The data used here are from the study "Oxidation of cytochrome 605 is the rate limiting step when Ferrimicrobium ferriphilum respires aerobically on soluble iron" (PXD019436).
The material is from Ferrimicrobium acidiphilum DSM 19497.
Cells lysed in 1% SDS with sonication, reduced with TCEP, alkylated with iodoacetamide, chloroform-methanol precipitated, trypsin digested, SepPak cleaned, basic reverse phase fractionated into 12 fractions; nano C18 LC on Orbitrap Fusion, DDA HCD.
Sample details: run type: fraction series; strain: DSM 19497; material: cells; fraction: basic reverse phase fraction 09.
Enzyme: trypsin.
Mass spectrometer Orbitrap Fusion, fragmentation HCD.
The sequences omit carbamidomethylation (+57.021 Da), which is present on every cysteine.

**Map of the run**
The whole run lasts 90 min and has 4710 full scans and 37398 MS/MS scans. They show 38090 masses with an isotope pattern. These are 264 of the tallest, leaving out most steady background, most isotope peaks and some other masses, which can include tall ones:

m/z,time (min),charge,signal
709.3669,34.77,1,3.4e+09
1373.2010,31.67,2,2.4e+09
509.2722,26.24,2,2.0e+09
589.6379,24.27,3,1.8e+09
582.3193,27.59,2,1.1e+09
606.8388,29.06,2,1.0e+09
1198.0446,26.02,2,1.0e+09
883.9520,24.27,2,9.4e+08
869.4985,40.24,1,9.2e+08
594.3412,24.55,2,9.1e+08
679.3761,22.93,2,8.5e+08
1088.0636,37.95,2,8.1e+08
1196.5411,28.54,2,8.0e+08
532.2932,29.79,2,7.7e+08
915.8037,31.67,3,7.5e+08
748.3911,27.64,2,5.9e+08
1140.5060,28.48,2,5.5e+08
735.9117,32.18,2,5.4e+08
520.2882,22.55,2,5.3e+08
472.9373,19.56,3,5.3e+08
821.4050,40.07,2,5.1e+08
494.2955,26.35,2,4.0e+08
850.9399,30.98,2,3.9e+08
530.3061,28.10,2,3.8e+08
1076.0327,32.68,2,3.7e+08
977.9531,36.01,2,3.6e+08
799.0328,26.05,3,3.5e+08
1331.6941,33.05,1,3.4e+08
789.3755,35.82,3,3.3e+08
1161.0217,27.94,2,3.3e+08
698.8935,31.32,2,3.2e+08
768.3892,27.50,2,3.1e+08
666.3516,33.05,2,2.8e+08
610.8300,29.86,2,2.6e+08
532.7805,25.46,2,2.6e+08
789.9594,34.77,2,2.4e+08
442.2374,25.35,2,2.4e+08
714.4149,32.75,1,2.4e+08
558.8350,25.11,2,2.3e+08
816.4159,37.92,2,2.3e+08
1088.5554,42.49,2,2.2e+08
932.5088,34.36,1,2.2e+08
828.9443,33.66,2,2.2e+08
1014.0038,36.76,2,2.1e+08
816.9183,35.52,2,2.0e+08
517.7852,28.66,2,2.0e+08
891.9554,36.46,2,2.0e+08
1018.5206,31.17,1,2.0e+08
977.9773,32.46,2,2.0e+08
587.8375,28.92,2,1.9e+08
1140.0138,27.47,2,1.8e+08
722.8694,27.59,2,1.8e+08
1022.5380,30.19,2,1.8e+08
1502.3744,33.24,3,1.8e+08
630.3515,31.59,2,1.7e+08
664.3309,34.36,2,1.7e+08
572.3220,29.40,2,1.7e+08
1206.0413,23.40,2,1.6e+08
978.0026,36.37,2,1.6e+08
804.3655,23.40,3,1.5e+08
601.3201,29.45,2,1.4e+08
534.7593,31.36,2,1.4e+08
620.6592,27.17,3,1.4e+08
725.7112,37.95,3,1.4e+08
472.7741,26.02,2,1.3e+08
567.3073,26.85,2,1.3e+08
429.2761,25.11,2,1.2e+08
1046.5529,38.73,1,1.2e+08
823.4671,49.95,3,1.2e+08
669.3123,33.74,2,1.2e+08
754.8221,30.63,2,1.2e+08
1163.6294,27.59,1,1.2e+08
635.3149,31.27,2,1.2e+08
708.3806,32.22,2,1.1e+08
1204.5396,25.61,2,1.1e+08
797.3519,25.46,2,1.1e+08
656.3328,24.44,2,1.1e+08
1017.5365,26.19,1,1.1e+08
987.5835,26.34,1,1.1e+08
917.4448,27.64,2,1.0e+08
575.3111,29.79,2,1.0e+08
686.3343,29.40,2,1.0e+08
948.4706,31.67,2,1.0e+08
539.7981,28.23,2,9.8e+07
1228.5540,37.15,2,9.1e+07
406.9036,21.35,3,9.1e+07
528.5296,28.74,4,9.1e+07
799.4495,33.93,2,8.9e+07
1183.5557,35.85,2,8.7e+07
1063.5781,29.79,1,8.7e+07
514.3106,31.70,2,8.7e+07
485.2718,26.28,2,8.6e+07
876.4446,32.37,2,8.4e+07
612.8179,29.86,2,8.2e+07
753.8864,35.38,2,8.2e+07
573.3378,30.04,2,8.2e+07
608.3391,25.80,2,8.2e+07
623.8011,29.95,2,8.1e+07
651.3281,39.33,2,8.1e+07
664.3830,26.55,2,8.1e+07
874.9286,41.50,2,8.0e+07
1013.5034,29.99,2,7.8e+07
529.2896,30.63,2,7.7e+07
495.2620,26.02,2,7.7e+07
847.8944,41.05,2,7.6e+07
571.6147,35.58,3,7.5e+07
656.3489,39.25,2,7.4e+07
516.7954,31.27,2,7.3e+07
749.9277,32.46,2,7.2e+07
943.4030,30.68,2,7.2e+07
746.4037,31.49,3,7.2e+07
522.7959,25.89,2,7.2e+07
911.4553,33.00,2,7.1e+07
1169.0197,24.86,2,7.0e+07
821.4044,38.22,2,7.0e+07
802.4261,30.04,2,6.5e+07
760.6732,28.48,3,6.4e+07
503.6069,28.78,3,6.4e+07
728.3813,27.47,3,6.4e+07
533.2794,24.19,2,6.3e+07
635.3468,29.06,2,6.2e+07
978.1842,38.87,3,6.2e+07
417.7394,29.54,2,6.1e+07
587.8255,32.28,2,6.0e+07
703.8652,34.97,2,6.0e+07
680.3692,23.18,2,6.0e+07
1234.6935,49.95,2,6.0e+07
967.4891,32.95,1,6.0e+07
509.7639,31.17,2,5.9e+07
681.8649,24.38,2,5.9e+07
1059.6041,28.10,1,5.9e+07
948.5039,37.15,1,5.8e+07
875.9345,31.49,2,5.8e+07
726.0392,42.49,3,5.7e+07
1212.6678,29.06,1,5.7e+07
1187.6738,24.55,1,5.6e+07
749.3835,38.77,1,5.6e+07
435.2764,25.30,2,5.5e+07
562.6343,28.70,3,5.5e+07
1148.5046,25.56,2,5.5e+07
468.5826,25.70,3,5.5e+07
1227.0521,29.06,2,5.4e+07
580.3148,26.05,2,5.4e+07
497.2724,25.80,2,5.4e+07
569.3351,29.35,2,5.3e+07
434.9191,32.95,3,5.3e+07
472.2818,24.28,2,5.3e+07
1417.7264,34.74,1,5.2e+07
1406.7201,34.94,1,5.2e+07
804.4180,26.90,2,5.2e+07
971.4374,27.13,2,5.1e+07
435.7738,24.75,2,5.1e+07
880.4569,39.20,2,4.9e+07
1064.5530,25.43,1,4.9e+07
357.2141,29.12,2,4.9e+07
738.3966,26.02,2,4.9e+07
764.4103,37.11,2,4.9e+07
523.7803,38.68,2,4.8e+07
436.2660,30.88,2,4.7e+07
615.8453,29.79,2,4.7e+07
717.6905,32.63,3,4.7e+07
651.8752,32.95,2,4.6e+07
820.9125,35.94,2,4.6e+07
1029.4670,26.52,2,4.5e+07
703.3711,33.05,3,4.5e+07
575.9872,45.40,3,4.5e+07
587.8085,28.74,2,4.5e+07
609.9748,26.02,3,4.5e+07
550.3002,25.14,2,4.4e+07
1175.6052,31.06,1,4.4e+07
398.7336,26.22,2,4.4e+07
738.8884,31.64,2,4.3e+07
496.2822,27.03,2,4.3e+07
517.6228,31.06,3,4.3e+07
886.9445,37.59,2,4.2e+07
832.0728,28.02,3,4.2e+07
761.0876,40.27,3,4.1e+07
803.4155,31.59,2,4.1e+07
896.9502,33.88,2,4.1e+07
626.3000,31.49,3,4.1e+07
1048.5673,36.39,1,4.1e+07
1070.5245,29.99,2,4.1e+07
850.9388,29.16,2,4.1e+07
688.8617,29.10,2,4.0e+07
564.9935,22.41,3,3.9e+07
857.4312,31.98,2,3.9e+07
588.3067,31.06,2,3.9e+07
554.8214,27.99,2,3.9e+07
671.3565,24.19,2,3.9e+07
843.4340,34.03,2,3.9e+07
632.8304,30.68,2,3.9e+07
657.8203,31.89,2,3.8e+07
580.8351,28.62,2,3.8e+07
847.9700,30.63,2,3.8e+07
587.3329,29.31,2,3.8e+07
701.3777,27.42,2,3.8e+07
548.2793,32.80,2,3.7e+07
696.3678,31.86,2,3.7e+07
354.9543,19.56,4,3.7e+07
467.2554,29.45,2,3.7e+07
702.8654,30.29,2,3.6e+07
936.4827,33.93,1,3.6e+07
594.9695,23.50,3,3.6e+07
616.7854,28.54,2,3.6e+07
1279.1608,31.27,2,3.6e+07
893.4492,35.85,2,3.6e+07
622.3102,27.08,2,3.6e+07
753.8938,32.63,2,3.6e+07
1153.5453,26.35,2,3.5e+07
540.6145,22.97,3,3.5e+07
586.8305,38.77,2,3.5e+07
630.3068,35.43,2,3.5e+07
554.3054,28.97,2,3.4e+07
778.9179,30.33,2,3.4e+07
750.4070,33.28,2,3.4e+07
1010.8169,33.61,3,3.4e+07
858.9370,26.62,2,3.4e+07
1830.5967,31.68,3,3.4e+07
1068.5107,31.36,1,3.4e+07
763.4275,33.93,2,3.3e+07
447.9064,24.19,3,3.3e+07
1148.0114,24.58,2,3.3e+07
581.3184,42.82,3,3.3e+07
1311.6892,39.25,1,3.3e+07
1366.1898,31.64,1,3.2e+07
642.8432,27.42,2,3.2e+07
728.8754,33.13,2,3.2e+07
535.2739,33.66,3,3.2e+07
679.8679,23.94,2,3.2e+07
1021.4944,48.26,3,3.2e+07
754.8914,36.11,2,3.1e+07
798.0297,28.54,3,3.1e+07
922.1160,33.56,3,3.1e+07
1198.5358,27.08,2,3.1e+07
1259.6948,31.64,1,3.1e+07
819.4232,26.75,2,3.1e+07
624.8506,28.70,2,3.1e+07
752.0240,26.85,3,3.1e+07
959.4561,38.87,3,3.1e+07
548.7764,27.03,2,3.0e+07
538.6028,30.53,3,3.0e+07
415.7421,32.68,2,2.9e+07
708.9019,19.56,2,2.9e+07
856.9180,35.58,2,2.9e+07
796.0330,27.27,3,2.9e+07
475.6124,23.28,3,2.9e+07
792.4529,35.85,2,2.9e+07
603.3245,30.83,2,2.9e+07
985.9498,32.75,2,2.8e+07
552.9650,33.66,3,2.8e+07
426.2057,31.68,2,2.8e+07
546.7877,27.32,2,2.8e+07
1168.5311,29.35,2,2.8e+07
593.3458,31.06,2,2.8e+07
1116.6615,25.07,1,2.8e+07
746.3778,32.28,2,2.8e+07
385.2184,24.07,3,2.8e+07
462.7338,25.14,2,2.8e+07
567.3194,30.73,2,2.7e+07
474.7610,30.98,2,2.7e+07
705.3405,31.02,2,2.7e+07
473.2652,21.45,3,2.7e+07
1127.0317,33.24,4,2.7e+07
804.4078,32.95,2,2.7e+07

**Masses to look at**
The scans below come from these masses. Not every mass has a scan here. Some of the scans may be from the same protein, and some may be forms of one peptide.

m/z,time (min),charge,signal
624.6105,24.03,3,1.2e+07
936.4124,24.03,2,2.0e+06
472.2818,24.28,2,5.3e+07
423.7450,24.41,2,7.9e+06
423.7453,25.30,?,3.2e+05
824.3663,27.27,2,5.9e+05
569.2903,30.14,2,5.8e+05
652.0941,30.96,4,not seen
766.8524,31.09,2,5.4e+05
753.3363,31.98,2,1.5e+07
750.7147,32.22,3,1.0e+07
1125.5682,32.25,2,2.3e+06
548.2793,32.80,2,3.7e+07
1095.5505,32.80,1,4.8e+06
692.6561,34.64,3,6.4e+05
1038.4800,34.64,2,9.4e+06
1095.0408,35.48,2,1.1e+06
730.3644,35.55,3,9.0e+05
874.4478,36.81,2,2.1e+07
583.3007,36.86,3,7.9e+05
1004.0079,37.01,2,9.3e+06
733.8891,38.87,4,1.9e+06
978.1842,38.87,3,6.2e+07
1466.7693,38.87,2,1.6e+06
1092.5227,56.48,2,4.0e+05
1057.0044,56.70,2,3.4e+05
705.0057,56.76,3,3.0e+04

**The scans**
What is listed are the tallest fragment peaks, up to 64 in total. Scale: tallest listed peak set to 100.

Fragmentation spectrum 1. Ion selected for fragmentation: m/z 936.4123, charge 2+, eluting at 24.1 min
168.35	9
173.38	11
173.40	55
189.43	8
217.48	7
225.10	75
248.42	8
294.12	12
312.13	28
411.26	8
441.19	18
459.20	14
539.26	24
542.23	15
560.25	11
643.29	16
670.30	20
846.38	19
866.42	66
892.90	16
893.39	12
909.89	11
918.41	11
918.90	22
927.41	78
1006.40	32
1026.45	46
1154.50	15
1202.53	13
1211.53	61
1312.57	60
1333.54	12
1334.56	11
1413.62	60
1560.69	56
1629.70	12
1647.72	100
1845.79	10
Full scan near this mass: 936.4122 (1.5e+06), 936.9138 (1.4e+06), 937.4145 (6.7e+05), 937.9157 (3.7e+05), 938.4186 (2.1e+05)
Peaks accounted for: 1647.72 [y14] | 927.41 [prec-H2O++] | 225.10 [b2] | 866.42 [y7] | 1211.53 [y10] | 1413.62 [y12] | 1312.57 [y11] | 1560.69 [y13] | 1026.45 [y8] | 1006.40 [b9] | 312.13 [b3] | 539.26 [y4] | 670.30 [y5] | 846.38 [b8] | 441.19 [b4-H2O] | 643.29 [b6-H2O] | 892.90 [y15++] | 542.23 [b5-H2O] | 1154.50 [y9] | 459.20 [b4] | 1202.53 [b11] | 294.12 [b3-H2O] | 1629.70 [y14-H2O] | 560.25 [b5]
ID: SHSFTTGQCPVMSYNR
How sure: 99%
From: Glutathione-independent formaldehyde dehydrogenase (fdhA, A0A0D8FW21)

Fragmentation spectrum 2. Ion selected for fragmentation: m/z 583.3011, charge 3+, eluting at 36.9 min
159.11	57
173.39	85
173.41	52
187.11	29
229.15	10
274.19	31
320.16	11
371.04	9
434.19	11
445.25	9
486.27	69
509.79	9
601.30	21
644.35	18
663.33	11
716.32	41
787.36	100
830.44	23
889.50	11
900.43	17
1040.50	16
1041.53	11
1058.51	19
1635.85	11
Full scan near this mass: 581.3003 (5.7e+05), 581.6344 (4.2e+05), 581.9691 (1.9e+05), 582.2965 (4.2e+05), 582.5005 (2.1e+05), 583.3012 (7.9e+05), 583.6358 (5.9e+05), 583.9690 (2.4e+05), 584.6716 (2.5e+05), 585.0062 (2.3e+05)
Peaks accounted for: 787.36 [y7] | 486.27 [y4] | 159.11 [a2] | 716.32 [y6] | 274.19 [y2] | 187.11 [b2] | 830.44 [b9-H2O] | 601.30 [y5] | 1058.51 [y10] | 900.43 [y8] | 1040.50 [y10-H2O] | 320.16 [int. AFT]
ID: SVAFTALGTIADDPDVR
How sure: 99%
From: Aminopeptidase (pepN, A0A0D8FXE1)

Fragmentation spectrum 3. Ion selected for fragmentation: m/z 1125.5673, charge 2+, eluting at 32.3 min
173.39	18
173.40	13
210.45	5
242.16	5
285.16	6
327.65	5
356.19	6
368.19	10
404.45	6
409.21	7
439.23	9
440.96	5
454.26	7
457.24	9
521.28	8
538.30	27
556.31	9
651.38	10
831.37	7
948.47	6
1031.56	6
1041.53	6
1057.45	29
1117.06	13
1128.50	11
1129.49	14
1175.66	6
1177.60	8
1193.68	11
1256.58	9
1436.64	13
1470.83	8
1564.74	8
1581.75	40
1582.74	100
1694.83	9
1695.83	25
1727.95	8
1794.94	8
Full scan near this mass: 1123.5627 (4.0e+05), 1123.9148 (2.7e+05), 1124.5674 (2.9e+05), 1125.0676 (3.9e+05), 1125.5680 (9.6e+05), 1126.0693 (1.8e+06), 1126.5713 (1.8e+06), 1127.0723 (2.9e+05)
Peaks accounted for: 1581.75 [y14] | 1057.45 [y9] | 538.30 [b6-H2O] | 1117.06 [prec-NH3++] | 1193.68 [b12] | 1128.50 [y10] | 651.38 [b7-H2O] | 439.23 [b5-H2O] | 1256.58 [y11] | 556.31 [b6] | 1694.83 [y15] | 457.24 [b5] | 1564.74 [y14-NH3] | 409.21 [y3] | 454.26 [int. PLDK] | 285.16 [b3] | 1175.66 [b12-H2O] | 356.19 [b4]
ID: AVNATVLPLDKAPEGYSDFDK
How sure: 90%
From: Glutathione-independent formaldehyde dehydrogenase (fdhA, A0A0D8FW21)

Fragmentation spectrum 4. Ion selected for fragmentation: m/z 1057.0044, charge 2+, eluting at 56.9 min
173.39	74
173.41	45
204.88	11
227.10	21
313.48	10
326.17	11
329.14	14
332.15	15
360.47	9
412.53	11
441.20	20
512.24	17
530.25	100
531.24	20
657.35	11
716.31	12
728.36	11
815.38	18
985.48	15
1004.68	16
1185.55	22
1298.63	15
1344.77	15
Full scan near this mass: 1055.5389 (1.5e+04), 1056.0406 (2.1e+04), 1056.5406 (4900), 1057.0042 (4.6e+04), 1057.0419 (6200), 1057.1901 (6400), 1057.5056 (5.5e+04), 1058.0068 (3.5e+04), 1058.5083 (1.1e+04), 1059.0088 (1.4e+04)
Peaks accounted for: 530.25 [y5] | 1185.55 [b11] | 227.10 [int. EP] | 441.20 [int. PEVD] | 815.38 [y8] | 512.24 [y5-H2O] | 985.48 [b9] | 1298.63 [b12] | 329.14 [b3] | 716.31 [y7] | 326.17 [int. PEV]
ID: NDVPLSDMIAELVGEPEVDA
How sure: 90%
From: Glutathione-independent formaldehyde dehydrogenase (fdhA, A0A0D8FW21)

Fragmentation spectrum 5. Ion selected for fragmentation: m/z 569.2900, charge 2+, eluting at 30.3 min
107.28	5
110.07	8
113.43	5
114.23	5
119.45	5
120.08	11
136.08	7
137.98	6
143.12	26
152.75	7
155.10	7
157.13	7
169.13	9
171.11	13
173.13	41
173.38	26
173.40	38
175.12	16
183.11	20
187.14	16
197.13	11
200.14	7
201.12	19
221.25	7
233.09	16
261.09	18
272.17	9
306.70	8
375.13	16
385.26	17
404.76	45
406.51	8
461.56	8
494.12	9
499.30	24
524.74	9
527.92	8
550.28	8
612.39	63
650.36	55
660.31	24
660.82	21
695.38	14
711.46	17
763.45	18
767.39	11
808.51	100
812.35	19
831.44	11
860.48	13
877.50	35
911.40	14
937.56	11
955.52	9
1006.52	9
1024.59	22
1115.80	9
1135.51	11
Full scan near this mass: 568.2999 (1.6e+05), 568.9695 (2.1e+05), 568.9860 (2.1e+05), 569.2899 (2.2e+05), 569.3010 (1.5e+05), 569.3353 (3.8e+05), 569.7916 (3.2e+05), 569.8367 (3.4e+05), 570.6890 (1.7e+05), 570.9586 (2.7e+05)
Peaks accounted for: 650.36 [y6] | 877.50 [y8] | 261.09 [b2] | 763.45 [y7] | 175.12 [y1] | 233.09 [a2] | 375.13 [b3] | 860.48 [y8-NH3] | 120.08 [F immonium] | 1006.52 [y9]
ID: MENLGAVTFR
How sure: 99%
From: Aminopeptidase (pepN, A0A0D8FXE1)

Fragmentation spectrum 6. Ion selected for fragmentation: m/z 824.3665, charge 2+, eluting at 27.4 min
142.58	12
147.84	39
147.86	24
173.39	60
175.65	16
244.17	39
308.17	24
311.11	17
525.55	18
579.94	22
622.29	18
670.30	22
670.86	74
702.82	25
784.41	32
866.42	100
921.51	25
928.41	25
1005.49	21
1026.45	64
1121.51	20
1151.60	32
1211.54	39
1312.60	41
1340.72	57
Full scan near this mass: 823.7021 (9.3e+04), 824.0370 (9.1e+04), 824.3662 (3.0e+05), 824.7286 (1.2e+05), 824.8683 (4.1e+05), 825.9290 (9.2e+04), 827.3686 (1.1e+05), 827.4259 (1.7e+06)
Compared with scan 1, this peptide measures about 224.09 Da lighter. The peaks in common include that scan's y5, y7, y8, y10 and y11. Moved by the same mass: scan 1's b8 to 622.29 (b6 here).
Peaks accounted for: 866.42 [y7] | 1026.45 [y8] | 1312.60 [y11] | 1211.54 [y10] | 670.30 [y5] | 622.29 [b6]
ID: SFTTGQCPVMSYNR
How sure: 90%
From: Glutathione-independent formaldehyde dehydrogenase (fdhA, A0A0D8FW21)

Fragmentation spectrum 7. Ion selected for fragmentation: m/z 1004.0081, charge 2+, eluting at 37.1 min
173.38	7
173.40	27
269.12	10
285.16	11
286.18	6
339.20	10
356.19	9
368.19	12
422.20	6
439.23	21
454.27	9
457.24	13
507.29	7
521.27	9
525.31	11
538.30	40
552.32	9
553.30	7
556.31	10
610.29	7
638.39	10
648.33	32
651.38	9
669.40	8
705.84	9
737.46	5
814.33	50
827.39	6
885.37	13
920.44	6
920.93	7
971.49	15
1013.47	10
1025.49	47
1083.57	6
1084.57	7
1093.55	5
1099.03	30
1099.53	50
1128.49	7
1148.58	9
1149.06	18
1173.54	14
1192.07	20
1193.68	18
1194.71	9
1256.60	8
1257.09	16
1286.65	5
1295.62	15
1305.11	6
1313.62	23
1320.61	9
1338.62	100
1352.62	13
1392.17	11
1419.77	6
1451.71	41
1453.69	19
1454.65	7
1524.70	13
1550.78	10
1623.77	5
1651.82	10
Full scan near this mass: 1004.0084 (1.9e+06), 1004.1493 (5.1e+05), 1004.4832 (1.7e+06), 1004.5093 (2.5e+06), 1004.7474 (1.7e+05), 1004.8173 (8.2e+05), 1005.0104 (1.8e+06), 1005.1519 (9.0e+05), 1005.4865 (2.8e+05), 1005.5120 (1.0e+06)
Against scan 3, the neutral mass is about 243.12 Da lighter. Recurring here: that scan's b3, b4, b5 and b6. Moved by the same mass: that scan's y9 to 814.33 (y7 here), y10 to 885.37 (y8 here), y11 to 1013.47 (y9 here), y14 to 1338.62 (y12 here), y15 to 1451.71 (y13 here).
Peaks accounted for: 1338.62 [y12] | 814.33 [y7] | 1451.71 [y13] | 538.30 [b6-H2O] | 439.23 [b5-H2O] | 885.37 [y8] | 457.24 [b5] | 285.16 [b3] | 525.31 [int. PLDKA] | 1013.47 [y9] | 1550.78 [y14] | 556.31 [b6] | 1651.82 [y15] | 356.19 [b4] | 651.38 [b7-H2O] | 1320.61 [y12-H2O] | 454.27 [int. PLDK] | 669.40 [b7] | 1128.49 [y10]
ID: AVNATVLPLDKAPEGYSDF
How sure: 99%
From: Glutathione-independent formaldehyde dehydrogenase (fdhA, A0A0D8FW21)

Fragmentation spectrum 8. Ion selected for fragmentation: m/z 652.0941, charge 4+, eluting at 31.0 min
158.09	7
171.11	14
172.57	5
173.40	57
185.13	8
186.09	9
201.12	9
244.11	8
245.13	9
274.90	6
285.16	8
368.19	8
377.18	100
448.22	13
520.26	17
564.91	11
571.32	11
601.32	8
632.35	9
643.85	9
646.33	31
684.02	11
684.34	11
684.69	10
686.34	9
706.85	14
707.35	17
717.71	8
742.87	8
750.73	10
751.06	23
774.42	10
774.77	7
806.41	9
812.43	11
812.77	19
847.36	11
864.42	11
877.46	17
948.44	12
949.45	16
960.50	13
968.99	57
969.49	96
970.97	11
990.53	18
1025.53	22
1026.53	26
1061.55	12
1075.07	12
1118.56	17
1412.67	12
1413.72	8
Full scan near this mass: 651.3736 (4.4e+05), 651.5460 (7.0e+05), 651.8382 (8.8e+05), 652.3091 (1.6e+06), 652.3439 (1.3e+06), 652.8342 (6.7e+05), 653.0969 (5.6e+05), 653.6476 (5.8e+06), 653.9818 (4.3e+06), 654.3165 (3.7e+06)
Peaks accounted for: 377.18 [y10+++] | 969.49 [y18++ 13C] | 968.99 [y18++] | 646.33 [y18+++] | 751.06 [y21+++ 13C] | 1025.53 [y19++] | 812.77 [y23+++ 13C] | 707.35 [y13++ 13C] | 171.11 [b2] | 706.85 [y13++] | 448.22 [int. FDKG] | 1412.67 [y13] | 1075.07 [y20++] | 684.02 [y19+++] | 812.43 [y23+++] | 750.73 [y21+++] | 774.42 [y22+++] | 201.12 [y2-NH3] | 806.41 [y15++] | 285.16 [b3]
ID: AVNATVLPLDKAPEGYSDFDKGVAK
How sure: 90%
From: Glutathione-independent formaldehyde dehydrogenase (fdhA, A0A0D8FW21)

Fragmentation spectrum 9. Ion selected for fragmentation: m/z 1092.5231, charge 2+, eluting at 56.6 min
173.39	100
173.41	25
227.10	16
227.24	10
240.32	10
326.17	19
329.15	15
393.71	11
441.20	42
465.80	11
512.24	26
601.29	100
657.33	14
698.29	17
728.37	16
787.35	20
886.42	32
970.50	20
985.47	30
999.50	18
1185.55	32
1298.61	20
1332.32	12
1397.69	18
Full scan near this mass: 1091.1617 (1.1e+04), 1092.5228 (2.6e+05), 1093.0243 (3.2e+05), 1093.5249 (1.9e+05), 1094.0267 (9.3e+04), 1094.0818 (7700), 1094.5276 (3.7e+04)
Against scan 4, the neutral mass is about 71.04 Da heavier. Recurring here: that scan's b3, b9 and b11. Moved by the same mass: that scan's y5 to 601.29 (y6 here), y7 to 787.35 (y8 here), y8 to 886.42 (y9 here).
Peaks accounted for: 601.29 [y6] | 441.20 [int. PEVD] | 1185.55 [b11] | 886.42 [y9] | 985.47 [b9] | 512.24 [int. PEVDA] | 787.35 [y8] | 326.17 [int. PEV] | 999.50 [y10] | 1397.69 [b13] | 227.10 [int. EP] | 329.15 [b3] | 657.33 [int. PLSDMI]
ID: NDVPLSDMIAELVGEPEVDAA
How sure: 90%
From: Glutathione-independent formaldehyde dehydrogenase (fdhA, A0A0D8FW21)

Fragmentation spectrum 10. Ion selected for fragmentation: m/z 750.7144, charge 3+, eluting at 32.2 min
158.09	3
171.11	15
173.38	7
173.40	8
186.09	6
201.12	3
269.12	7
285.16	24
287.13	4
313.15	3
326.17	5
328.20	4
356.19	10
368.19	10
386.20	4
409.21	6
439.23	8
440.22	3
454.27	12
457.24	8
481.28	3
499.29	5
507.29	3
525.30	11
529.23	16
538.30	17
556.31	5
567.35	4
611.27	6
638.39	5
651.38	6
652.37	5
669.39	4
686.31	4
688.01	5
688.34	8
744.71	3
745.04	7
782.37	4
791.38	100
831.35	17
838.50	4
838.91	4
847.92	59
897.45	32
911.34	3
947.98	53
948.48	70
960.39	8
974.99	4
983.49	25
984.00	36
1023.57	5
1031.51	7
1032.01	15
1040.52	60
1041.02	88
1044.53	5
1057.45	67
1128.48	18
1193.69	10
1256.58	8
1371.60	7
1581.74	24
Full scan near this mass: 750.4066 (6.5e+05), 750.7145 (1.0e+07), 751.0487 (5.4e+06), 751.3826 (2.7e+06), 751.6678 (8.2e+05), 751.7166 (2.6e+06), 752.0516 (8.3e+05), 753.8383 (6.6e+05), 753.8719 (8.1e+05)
The same neutral mass as scan 3, in a different charge state and at about the same time. Recurring here: that scan's b5, b6, b12, y3, y9, y10, y11 and y14.
Peaks accounted for: 791.38 [y14++] | 1041.02 [y19++ 13C] | 948.48 [y17++ 13C] | 1057.45 [y9] | 1040.52 [y19++] | 847.92 [y15++] | 947.98 [y17++] | 984.00 [y18++ 13C] | 897.45 [y16++] | 983.49 [y18++] | 1581.74 [y14] | 285.16 [b3] | 1128.48 [y10] | 831.35 [y7] | 538.30 [b6-H2O] | 529.23 [y9++] | 1032.01 [y19-NH3++] | 171.11 [b2] | 454.27 [int. PLDK] | 525.30 [int. PLDKA] | 1193.69 [b12] | 356.19 [b4] | 1256.58 [y11] | 960.39 [y8] | 439.23 [b5-H2O] | 457.24 [b5] | 1031.51 [y19-H2O++] | 269.12 [int. NAT-H2O] | 1371.60 [y12] | 745.04 [prec-NH3+++] | 186.09 [int. NA] | 409.21 [y3] | 611.27 [y5] | 651.38 [b7-H2O] | 556.31 [b6] | 326.17 [int. PLD] | 669.39 [b7] | 386.20 [int. VNAT] | 838.91 [y15-H2O++] | 328.20 [a4] | 686.31 [y12++] | 782.37 [y14-H2O++] | 287.13 [int. NAT] | 744.71 [prec-H2O+++] | 158.09 [int. NA-CO] | 201.12 [int. TV]
ID: AVNATVLPLDKAPEGYSDFDK
How sure: 99%
From: Glutathione-independent formaldehyde dehydrogenase (fdhA, A0A0D8FW21)

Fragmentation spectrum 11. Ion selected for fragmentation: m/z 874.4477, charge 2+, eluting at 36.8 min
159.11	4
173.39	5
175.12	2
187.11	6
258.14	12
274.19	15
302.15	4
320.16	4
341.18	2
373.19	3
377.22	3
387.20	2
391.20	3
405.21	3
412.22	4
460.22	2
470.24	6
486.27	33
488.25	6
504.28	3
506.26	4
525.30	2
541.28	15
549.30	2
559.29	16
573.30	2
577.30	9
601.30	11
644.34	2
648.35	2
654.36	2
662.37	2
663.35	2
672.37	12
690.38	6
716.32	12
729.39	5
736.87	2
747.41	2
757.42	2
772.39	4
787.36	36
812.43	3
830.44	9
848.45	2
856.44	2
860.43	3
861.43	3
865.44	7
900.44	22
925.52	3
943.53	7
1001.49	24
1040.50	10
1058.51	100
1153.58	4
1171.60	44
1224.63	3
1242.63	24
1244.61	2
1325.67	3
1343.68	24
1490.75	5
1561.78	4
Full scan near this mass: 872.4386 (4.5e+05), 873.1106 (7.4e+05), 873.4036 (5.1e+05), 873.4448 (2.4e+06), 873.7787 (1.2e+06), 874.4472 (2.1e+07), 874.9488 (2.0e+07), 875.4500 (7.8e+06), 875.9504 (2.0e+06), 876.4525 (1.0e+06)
Same neutral mass as scan 2, in a different charge state and at about the same time. Shared peaks include that scan's b2, y2, y4, y5, y6, y7, y8 and y10.
Peaks accounted for: 1058.51 [y10] | 1171.60 [y11] | 787.36 [y7] | 486.27 [y4] | 1242.63 [y12] | 1001.49 [y9] | 1343.68 [y13] | 900.44 [y8] | 559.29 [b6-H2O] | 274.19 [y2] | 716.32 [y6] | 258.14 [b3] | 672.37 [b7-H2O] | 601.30 [y5] | 1040.50 [y10-H2O] | 830.44 [b9-H2O] | 577.30 [b6] | 865.44 [prec-H2O++] | 943.53 [b10-H2O] | 690.38 [b7] | 488.25 [b5-H2O] | 187.11 [b2] | 1490.75 [y14] | 729.39 [b8-H2O] | 1153.58 [y11-H2O] | 772.39 [y15-H2O++] | 506.26 [b5] | 302.15 [int. AFT-H2O] | 1561.78 [y15] | 320.16 [int. AFT] | 159.11 [a2] | 1224.63 [y12-H2O] | 1325.67 [y13-H2O] | 391.20 [int. AFTA] | 405.21 [b4] | 377.22 [a4] | 387.20 [b4-H2O] | 175.12 [y1] | 848.45 [b9] | 736.87 [y14-H2O++] | 549.30 [a6] | 1244.61 [b13-H2O] | 747.41 [b8]
ID: SVAFTALGTIADDPDVR
How sure: 99%
From: Aminopeptidase (pepN, A0A0D8FXE1)

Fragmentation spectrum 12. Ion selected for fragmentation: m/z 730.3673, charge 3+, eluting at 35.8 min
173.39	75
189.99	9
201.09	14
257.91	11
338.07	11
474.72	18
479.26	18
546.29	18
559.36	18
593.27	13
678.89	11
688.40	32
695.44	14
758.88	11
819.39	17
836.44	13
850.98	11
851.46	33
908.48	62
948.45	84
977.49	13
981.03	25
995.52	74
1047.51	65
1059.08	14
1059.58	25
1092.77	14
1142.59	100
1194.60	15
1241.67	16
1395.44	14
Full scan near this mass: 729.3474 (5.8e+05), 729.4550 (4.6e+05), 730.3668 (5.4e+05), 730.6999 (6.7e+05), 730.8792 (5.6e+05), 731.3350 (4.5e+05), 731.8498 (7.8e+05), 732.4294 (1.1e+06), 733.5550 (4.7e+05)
Peaks accounted for: 1142.59 [y10] | 948.45 [b8] | 995.52 [y9] | 1047.51 [b9] | 908.48 [y8] | 851.46 [y7] | 688.40 [y6] | 559.36 [y5] | 479.26 [b4] | 474.72 [b8++] | 819.39 [b7] | 1241.67 [y11] | 1194.60 [b10] | 977.49 [y9-H2O]
ID: LHIDPDQEVFSGYETIAVR
How sure: 99%
From: Aminopeptidase (pepN, A0A0D8FXE1)

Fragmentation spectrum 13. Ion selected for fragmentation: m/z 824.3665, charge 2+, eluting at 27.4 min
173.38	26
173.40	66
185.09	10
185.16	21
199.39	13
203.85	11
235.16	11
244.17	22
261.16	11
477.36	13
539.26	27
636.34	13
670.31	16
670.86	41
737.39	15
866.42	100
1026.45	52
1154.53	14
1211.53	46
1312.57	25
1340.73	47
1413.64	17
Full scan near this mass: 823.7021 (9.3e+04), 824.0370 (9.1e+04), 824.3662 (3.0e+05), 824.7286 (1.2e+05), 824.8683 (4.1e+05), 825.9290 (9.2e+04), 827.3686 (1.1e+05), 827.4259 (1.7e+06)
Same precursor as scan 6 and at about the same time. Recurring here: scan 6's y5, y7, y8 and y10.
Peaks accounted for: 866.42 [y7] | 1026.45 [y8] | 1211.53 [y10] | 539.26 [y4] | 1312.57 [y11] | 1413.64 [y12] | 670.31 [y5] | 1154.53 [y9]
ID: SFTTGQCPVMSYNR
How sure: 99%
From: Glutathione-independent formaldehyde dehydrogenase (fdhA, A0A0D8FW21)

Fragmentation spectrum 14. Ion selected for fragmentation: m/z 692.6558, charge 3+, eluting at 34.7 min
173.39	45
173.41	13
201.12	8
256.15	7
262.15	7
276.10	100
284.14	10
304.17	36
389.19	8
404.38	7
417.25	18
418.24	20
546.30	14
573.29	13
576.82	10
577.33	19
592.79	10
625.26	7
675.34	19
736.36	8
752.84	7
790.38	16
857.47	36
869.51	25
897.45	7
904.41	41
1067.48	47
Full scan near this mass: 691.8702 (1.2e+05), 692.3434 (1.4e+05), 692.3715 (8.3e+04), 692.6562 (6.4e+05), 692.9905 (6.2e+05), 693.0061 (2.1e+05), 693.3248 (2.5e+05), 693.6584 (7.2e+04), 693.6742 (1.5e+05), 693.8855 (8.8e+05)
Peaks accounted for: 1067.48 [y9] | 904.41 [y8] | 418.24 [y4] | 675.34 [y6] | 790.38 [y7] | 546.30 [y5] | 573.29 [b6] | 736.36 [b7] | 262.15 [y2]
ID: SDLSGLYSSVYNDEQGVSR
How sure: 99%
From: Aminopeptidase (pepN, A0A0D8FXE1)

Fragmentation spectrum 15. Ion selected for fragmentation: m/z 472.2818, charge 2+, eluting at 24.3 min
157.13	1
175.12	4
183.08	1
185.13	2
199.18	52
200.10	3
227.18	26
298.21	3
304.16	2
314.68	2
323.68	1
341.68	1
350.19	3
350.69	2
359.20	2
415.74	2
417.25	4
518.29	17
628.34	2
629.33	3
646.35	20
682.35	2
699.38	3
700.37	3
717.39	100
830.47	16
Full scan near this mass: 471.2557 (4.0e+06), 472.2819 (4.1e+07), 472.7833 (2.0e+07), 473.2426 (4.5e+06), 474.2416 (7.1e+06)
Peaks accounted for: 717.39 [y6] | 199.18 [a2] | 227.18 [b2] | 646.35 [y5] | 518.29 [y4] | 830.47 [y7] | 417.25 [y3] | 175.12 [y1] | 629.33 [y5-NH3] | 298.21 [b3] | 200.10 [int. AQ] | 350.19 [y6-H2O++] | 700.37 [y6-NH3] | 699.38 [y6-H2O] | 304.16 [y2] | 628.34 [y5-H2O] | 314.68 [y5-H2O++] | 415.74 [y7++] | 350.69 [y6-NH3++] | 185.13 [int. LA] | 359.20 [y6++] | 157.13 [int. LA-CO] | 323.68 [y5++]
ID: LLAQTLER
How sure: 99%
From: Aminopeptidase (pepN, A0A0D8FXE1)

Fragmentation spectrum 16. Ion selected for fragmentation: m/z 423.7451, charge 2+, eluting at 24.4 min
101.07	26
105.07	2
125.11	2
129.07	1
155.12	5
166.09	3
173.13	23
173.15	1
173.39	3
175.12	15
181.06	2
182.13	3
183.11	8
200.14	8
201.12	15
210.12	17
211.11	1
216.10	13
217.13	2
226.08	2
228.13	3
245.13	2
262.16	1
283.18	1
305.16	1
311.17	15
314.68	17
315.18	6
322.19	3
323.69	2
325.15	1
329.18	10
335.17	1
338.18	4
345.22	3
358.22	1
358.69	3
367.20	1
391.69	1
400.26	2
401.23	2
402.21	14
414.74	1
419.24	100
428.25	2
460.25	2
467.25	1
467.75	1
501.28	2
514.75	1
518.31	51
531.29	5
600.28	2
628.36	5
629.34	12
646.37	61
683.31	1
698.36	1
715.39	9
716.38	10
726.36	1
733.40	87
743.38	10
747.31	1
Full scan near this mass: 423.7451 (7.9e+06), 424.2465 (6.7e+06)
Peaks accounted for: 419.24 [y3] | 733.40 [y6] | 646.37 [y5] | 518.31 [y4] | 101.07 [Q immonium] | 173.13 [a2] | 201.12 [b2] | 311.17 [b3-H2O] | 175.12 [y1] | 402.21 [y3-NH3] | 216.10 [int. SQ] | 629.34 [y5-NH3] | 329.18 [b3] | 716.38 [y6-NH3] | 715.39 [y6-H2O] | 200.14 [int. QV-CO] | 183.11 [b2-H2O] | 322.19 [y2] | 228.13 [int. QV] | 358.69 [y6-NH3++] | 401.23 [y3-H2O] | 428.25 [b4] | 400.26 [a4] | 501.28 [y4-NH3] | 245.13 [int. PF] | 217.13 [int. PF-CO] | 323.69 [y5++] | 367.20 [y6++] | 305.16 [y2-NH3] | 414.74 [prec-H2O++]
ID: LSQVPFR
How sure: 99%
From: Aminopeptidase (pepN, A0A0D8FXE1)

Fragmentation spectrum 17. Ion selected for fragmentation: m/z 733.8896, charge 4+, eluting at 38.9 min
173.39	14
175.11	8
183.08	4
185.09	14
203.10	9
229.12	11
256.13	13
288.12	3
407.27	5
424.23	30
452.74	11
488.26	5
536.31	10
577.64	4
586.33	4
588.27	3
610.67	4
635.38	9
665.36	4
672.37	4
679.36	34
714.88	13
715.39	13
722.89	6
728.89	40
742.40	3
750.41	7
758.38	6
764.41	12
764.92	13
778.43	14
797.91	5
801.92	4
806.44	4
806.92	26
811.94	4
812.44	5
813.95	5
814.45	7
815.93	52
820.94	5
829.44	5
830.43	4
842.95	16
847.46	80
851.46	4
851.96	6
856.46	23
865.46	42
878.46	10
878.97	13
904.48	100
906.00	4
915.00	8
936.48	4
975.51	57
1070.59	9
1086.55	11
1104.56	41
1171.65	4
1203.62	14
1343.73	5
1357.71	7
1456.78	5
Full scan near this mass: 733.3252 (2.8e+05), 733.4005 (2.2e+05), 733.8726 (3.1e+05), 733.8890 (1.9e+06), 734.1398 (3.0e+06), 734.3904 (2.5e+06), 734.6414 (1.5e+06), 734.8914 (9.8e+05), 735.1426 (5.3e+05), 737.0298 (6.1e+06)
Peaks accounted for: 904.48 [y8] | 847.46 [y7] | 975.51 [y9] | 815.93 [b16++] | 865.46 [b17++] | 1104.56 [y10] | 424.23 [y7++] | 806.92 [b16-H2O++] | 856.46 [b17-H2O++] | 842.95 [y16-H2O++] | 185.09 [b2-H2O] | 1203.62 [y11] | 256.13 [b3-H2O] | 1086.55 [y10-H2O] | 452.74 [y8++] | 229.12 [int. EV] | 536.31 [y4] | 635.38 [y5] | 203.10 [b2] | 915.00 [b18++] | 175.11 [a2] | 750.41 [y6] | 722.89 [b14++] | 488.26 [y9++] | 1343.73 [b13] | 829.44 [y7-H2O] | 407.27 [y3] | 672.37 [b13++] | 830.43 [y7-NH3] | 588.27 [int. PDVEF] | 288.12 [int. TGE] | 742.40 [b15-H2O++]
ID: TTAPPNLVLGHEITGEVVEAGPDVEFIK
How sure: 99%
From: Glutathione-independent formaldehyde dehydrogenase (fdhA, A0A0D8FW21)

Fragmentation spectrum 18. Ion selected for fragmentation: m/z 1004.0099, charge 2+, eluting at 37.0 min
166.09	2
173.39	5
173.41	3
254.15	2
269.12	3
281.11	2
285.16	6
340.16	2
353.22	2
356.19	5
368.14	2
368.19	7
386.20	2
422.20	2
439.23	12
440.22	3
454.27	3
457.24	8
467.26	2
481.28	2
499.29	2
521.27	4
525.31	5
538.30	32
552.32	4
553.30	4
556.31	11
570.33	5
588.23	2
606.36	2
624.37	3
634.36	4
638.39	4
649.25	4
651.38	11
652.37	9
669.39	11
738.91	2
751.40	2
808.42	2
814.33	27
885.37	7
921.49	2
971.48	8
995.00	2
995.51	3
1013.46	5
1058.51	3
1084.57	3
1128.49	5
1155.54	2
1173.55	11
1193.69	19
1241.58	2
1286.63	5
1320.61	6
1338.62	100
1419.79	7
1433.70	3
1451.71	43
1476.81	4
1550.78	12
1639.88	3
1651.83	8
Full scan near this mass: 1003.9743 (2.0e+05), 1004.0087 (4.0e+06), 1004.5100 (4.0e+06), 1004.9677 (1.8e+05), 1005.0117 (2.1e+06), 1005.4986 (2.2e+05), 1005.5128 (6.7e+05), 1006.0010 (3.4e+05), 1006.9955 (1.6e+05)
Same precursor as scan 7 and at about the same time. Recurring here: scan 7's y7, y8, y9, y10, y12, y13, y14 and y15.
Peaks accounted for: 1338.62 [y12] | 1451.71 [y13] | 538.30 [b6-H2O] | 814.33 [y7] | 1193.69 [b12] | 1550.78 [y14] | 439.23 [b5-H2O] | 669.39 [b7] | 556.31 [b6] | 651.38 [b7-H2O] | 652.37 [b7-NH3] | 1651.83 [y15] | 457.24 [b5] | 1419.79 [b14] | 885.37 [y8] | 1320.61 [y12-H2O] | 285.16 [b3] | 1013.46 [y9] | 356.19 [b4] | 525.31 [int. PLDKA] | 1128.49 [y10] | 1476.81 [b15] | 649.25 [int. PEGYSD] | 454.27 [int. PLDK] | 440.22 [b5-NH3] | 995.51 [prec-NH3++] | 1639.88 [b16] | 1433.70 [y13-H2O] | 386.20 [int. VNAT] | 166.09 [y1] | 368.14 [y3] | 995.00 [prec-H2O++] | 281.11 [y2] | 588.23 [y5] | 738.91 [b15++] | 1241.58 [y11]
ID: AVNATVLPLDKAPEGYSDF
How sure: 99%
From: Glutathione-independent formaldehyde dehydrogenase (fdhA, A0A0D8FW21)

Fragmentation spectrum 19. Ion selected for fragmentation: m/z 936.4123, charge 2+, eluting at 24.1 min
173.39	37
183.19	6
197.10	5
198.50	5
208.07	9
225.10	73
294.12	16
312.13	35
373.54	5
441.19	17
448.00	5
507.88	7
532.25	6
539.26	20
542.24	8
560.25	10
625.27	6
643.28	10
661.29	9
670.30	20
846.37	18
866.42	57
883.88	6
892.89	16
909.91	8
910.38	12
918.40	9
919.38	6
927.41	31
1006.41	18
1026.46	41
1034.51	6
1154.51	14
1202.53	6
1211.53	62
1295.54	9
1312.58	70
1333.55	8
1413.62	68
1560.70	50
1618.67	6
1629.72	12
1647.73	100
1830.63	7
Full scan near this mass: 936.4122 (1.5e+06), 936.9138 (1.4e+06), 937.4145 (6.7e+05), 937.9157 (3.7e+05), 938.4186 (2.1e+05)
The same precursor as scan 1 and at about the same time. Shared peaks include scan 1's y8, y9, y10, y11, y12, y13, y14 and y15++.
Peaks accounted for: 1647.73 [y14] | 225.10 [b2] | 1312.58 [y11] | 1413.62 [y12] | 1211.53 [y10] | 866.42 [y7] | 1560.70 [y13] | 1026.46 [y8] | 312.13 [b3] | 927.41 [prec-H2O++] | 670.30 [y5] | 539.26 [y4] | 1006.41 [b9] | 846.37 [b8] | 441.19 [b4-H2O] | 294.12 [b3-H2O] | 892.89 [y15++] | 1154.51 [y9] | 1629.72 [y14-H2O] | 643.28 [b6-H2O] | 560.25 [b5] | 1295.54 [y11-NH3] | 661.29 [b6] | 542.24 [b5-H2O] | 1202.53 [b11] | 532.25 [a5] | 883.88 [y15-H2O++] | 197.10 [a2]
ID: SHSFTTGQCPVMSYNR
How sure: 99%
From: Glutathione-independent formaldehyde dehydrogenase (fdhA, A0A0D8FW21)

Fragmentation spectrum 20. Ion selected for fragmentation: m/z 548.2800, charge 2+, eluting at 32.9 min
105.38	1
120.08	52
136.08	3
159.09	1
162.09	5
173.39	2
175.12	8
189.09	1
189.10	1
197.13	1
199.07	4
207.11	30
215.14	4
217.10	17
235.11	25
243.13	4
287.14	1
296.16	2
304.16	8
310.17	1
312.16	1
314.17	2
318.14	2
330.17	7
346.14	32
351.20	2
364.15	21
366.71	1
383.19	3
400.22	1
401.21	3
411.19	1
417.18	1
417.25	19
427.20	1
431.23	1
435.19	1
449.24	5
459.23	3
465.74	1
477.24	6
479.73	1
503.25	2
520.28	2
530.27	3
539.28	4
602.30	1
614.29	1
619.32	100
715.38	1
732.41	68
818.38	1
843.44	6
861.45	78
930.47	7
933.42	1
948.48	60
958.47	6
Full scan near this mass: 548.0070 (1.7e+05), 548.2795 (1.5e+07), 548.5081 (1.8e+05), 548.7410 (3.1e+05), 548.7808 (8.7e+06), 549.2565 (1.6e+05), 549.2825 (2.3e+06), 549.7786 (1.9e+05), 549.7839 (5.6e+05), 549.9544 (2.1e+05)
Peaks accounted for: 619.32 [y5] | 861.45 [y7] | 732.41 [y6] | 948.48 [y8] | 120.08 [F immonium] | 346.14 [b3-H2O] | 207.11 [a2] | 235.11 [b2] | 364.15 [b3] | 417.25 [y3] | 217.10 [b2-H2O] | 175.12 [y1] | 304.16 [y2] | 930.47 [y8-H2O] | 330.17 [int. SEL] | 477.24 [b4] | 843.44 [y7-H2O] | 449.24 [a4] | 539.28 [prec-H2O++] | 243.13 [int. EL] | 215.14 [int. EL-CO] | 401.21 [int. SELA] | 530.27 [b5-H2O] | 459.23 [b4-H2O] | 296.16 [int. ELA-H2O] | 314.17 [int. ELA] | 431.23 [y7++] | 465.74 [y8-H2O++] | 310.17 [y5++] | 366.71 [y6++] | 312.16 [int. SEL-H2O] | 602.30 [y5-NH3] | 400.22 [y3-NH3] | 715.38 [y6-NH3] | 287.14 [y2-NH3]
ID: FSELAMLER
How sure: 99%
From: Aminopeptidase (pepN, A0A0D8FXE1)

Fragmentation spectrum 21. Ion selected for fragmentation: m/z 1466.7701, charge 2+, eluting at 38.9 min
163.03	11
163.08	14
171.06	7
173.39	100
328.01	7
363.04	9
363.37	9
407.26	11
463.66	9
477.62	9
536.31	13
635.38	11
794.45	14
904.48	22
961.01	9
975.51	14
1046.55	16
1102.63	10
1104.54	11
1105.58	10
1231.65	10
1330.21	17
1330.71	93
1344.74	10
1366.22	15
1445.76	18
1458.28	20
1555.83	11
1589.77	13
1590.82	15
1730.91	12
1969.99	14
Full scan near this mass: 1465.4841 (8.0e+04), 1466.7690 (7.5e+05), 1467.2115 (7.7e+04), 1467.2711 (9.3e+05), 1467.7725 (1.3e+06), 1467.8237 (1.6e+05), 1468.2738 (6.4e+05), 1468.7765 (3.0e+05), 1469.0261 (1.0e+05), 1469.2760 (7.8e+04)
The same neutral mass as scan 17, at another charge and at about the same time. Recurring here: that scan's y3, y4, y5, y8, y9 and y10.
Peaks accounted for: 904.48 [y8] | 1458.28 [prec-NH3++] | 1330.21 [y25++] | 794.45 [b8] | 975.51 [y9] | 536.31 [y4] | 1104.54 [y10] | 407.26 [y3] | 635.38 [y5]
ID: TTAPPNLVLGHEITGEVVEAGPDVEFIK
How sure: 90%
From: Glutathione-independent formaldehyde dehydrogenase (fdhA, A0A0D8FW21)

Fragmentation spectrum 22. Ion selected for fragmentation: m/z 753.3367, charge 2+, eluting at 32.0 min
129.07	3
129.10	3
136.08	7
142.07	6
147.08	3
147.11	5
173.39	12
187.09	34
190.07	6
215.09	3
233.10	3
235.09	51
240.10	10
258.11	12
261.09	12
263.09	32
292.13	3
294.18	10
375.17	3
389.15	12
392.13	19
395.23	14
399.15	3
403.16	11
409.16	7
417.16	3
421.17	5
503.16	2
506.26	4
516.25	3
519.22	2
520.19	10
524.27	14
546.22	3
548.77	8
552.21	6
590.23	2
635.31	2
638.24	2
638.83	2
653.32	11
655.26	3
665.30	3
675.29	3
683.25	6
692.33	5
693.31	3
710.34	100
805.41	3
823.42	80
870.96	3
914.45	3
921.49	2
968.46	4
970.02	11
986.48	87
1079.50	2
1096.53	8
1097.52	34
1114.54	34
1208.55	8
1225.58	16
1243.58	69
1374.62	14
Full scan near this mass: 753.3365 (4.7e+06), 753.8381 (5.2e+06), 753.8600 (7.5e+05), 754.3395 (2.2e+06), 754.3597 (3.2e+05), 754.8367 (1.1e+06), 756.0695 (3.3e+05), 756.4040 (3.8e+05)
Peaks accounted for: 710.34 [y6] | 986.48 [y8] | 823.42 [y7] | 1243.58 [y10] | 235.09 [a2] | 1114.54 [y9] | 1097.52 [y9-NH3] | 263.09 [b2] | 392.13 [b3] | 1225.58 [y10-H2O] | 1374.62 [y11] | 524.27 [y4] | 395.23 [y3] | 261.09 [int. ME] | 389.15 [int. MEQ] | 258.11 [int. EQ] | 403.16 [int. EQY-H2O] | 653.32 [y5] | 294.18 [y2] | 520.19 [b4] | 240.10 [int. EQ-H2O] | 1096.53 [y9-H2O] | 548.77 [y9-H2O++] | 136.08 [Y immonium] | 683.25 [b5] | 552.21 [int. MEQY] | 421.17 [int. EQY] | 147.11 [y1] | 692.33 [y6-H2O] | 506.26 [y4-H2O] | 805.41 [y7-H2O] | 233.10 [int. ME-CO] | 693.31 [y6-NH3] | 129.10 [y1-H2O] | 417.16 [int. GEET] | 292.13 [int. QY] | 503.16 [b4-NH3]
ID: MMEQYLGEETFK
How sure: 99%
From: Aminopeptidase (pepN, A0A0D8FXE1)

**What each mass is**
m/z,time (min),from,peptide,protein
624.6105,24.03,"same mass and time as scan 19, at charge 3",SHSFTTGQCPVMSYNR,fdhA
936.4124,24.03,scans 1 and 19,SHSFTTGQCPVMSYNR,fdhA
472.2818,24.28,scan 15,LLAQTLER,pepN
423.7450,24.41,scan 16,LSQVPFR,pepN
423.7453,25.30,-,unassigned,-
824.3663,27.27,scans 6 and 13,SFTTGQCPVMSYNR,fdhA
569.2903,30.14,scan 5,MENLGAVTFR,pepN
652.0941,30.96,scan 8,AVNATVLPLDKAPEGYSDFDKGVAK,fdhA
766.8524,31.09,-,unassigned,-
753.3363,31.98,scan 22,MMEQYLGEETFK,pepN
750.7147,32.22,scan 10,AVNATVLPLDKAPEGYSDFDK,fdhA
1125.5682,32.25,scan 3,AVNATVLPLDKAPEGYSDFDK,fdhA
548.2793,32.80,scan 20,FSELAMLER,pepN
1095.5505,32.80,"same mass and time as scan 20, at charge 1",FSELAMLER,pepN
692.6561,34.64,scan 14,SDLSGLYSSVYNDEQGVSR,pepN
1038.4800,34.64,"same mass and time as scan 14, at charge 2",SDLSGLYSSVYNDEQGVSR,pepN
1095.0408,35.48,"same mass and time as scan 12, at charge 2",LHIDPDQEVFSGYETIAVR,pepN
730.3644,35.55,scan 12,LHIDPDQEVFSGYETIAVR,pepN
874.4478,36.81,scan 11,SVAFTALGTIADDPDVR,pepN
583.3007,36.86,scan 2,SVAFTALGTIADDPDVR,pepN
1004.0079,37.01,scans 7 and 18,AVNATVLPLDKAPEGYSDF,fdhA
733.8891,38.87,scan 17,TTAPPNLVLGHEITGEVVEAGPDVEFIK,fdhA
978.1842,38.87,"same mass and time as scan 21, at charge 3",TTAPPNLVLGHEITGEVVEAGPDVEFIK,fdhA
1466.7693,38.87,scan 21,TTAPPNLVLGHEITGEVVEAGPDVEFIK,fdhA
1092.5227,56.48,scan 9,NDVPLSDMIAELVGEPEVDAA,fdhA
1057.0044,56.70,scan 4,NDVPLSDMIAELVGEPEVDA,fdhA
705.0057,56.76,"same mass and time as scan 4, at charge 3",NDVPLSDMIAELVGEPEVDA,fdhA

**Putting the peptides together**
- Scans 1, 3, 4, 6, 7, 8, 9, 10, 13, 17, 18, 19 and 21: 8 peptides of Glutathione-independent formaldehyde dehydrogenase (fdhA, A0A0D8FW21). These scans cover residues 67-94, 248-268, 338-353 and 369-393 of its 405 residues.
- Scans 2, 5, 11, 12, 14, 15, 16, 20 and 22: 8 peptides of Aminopeptidase (pepN, A0A0D8FXE1). These scans cover residues 22-40, 104-122, 267-276, 395-406, 465-471, 545-553, 644-660 and 820-827 of its 847 residues.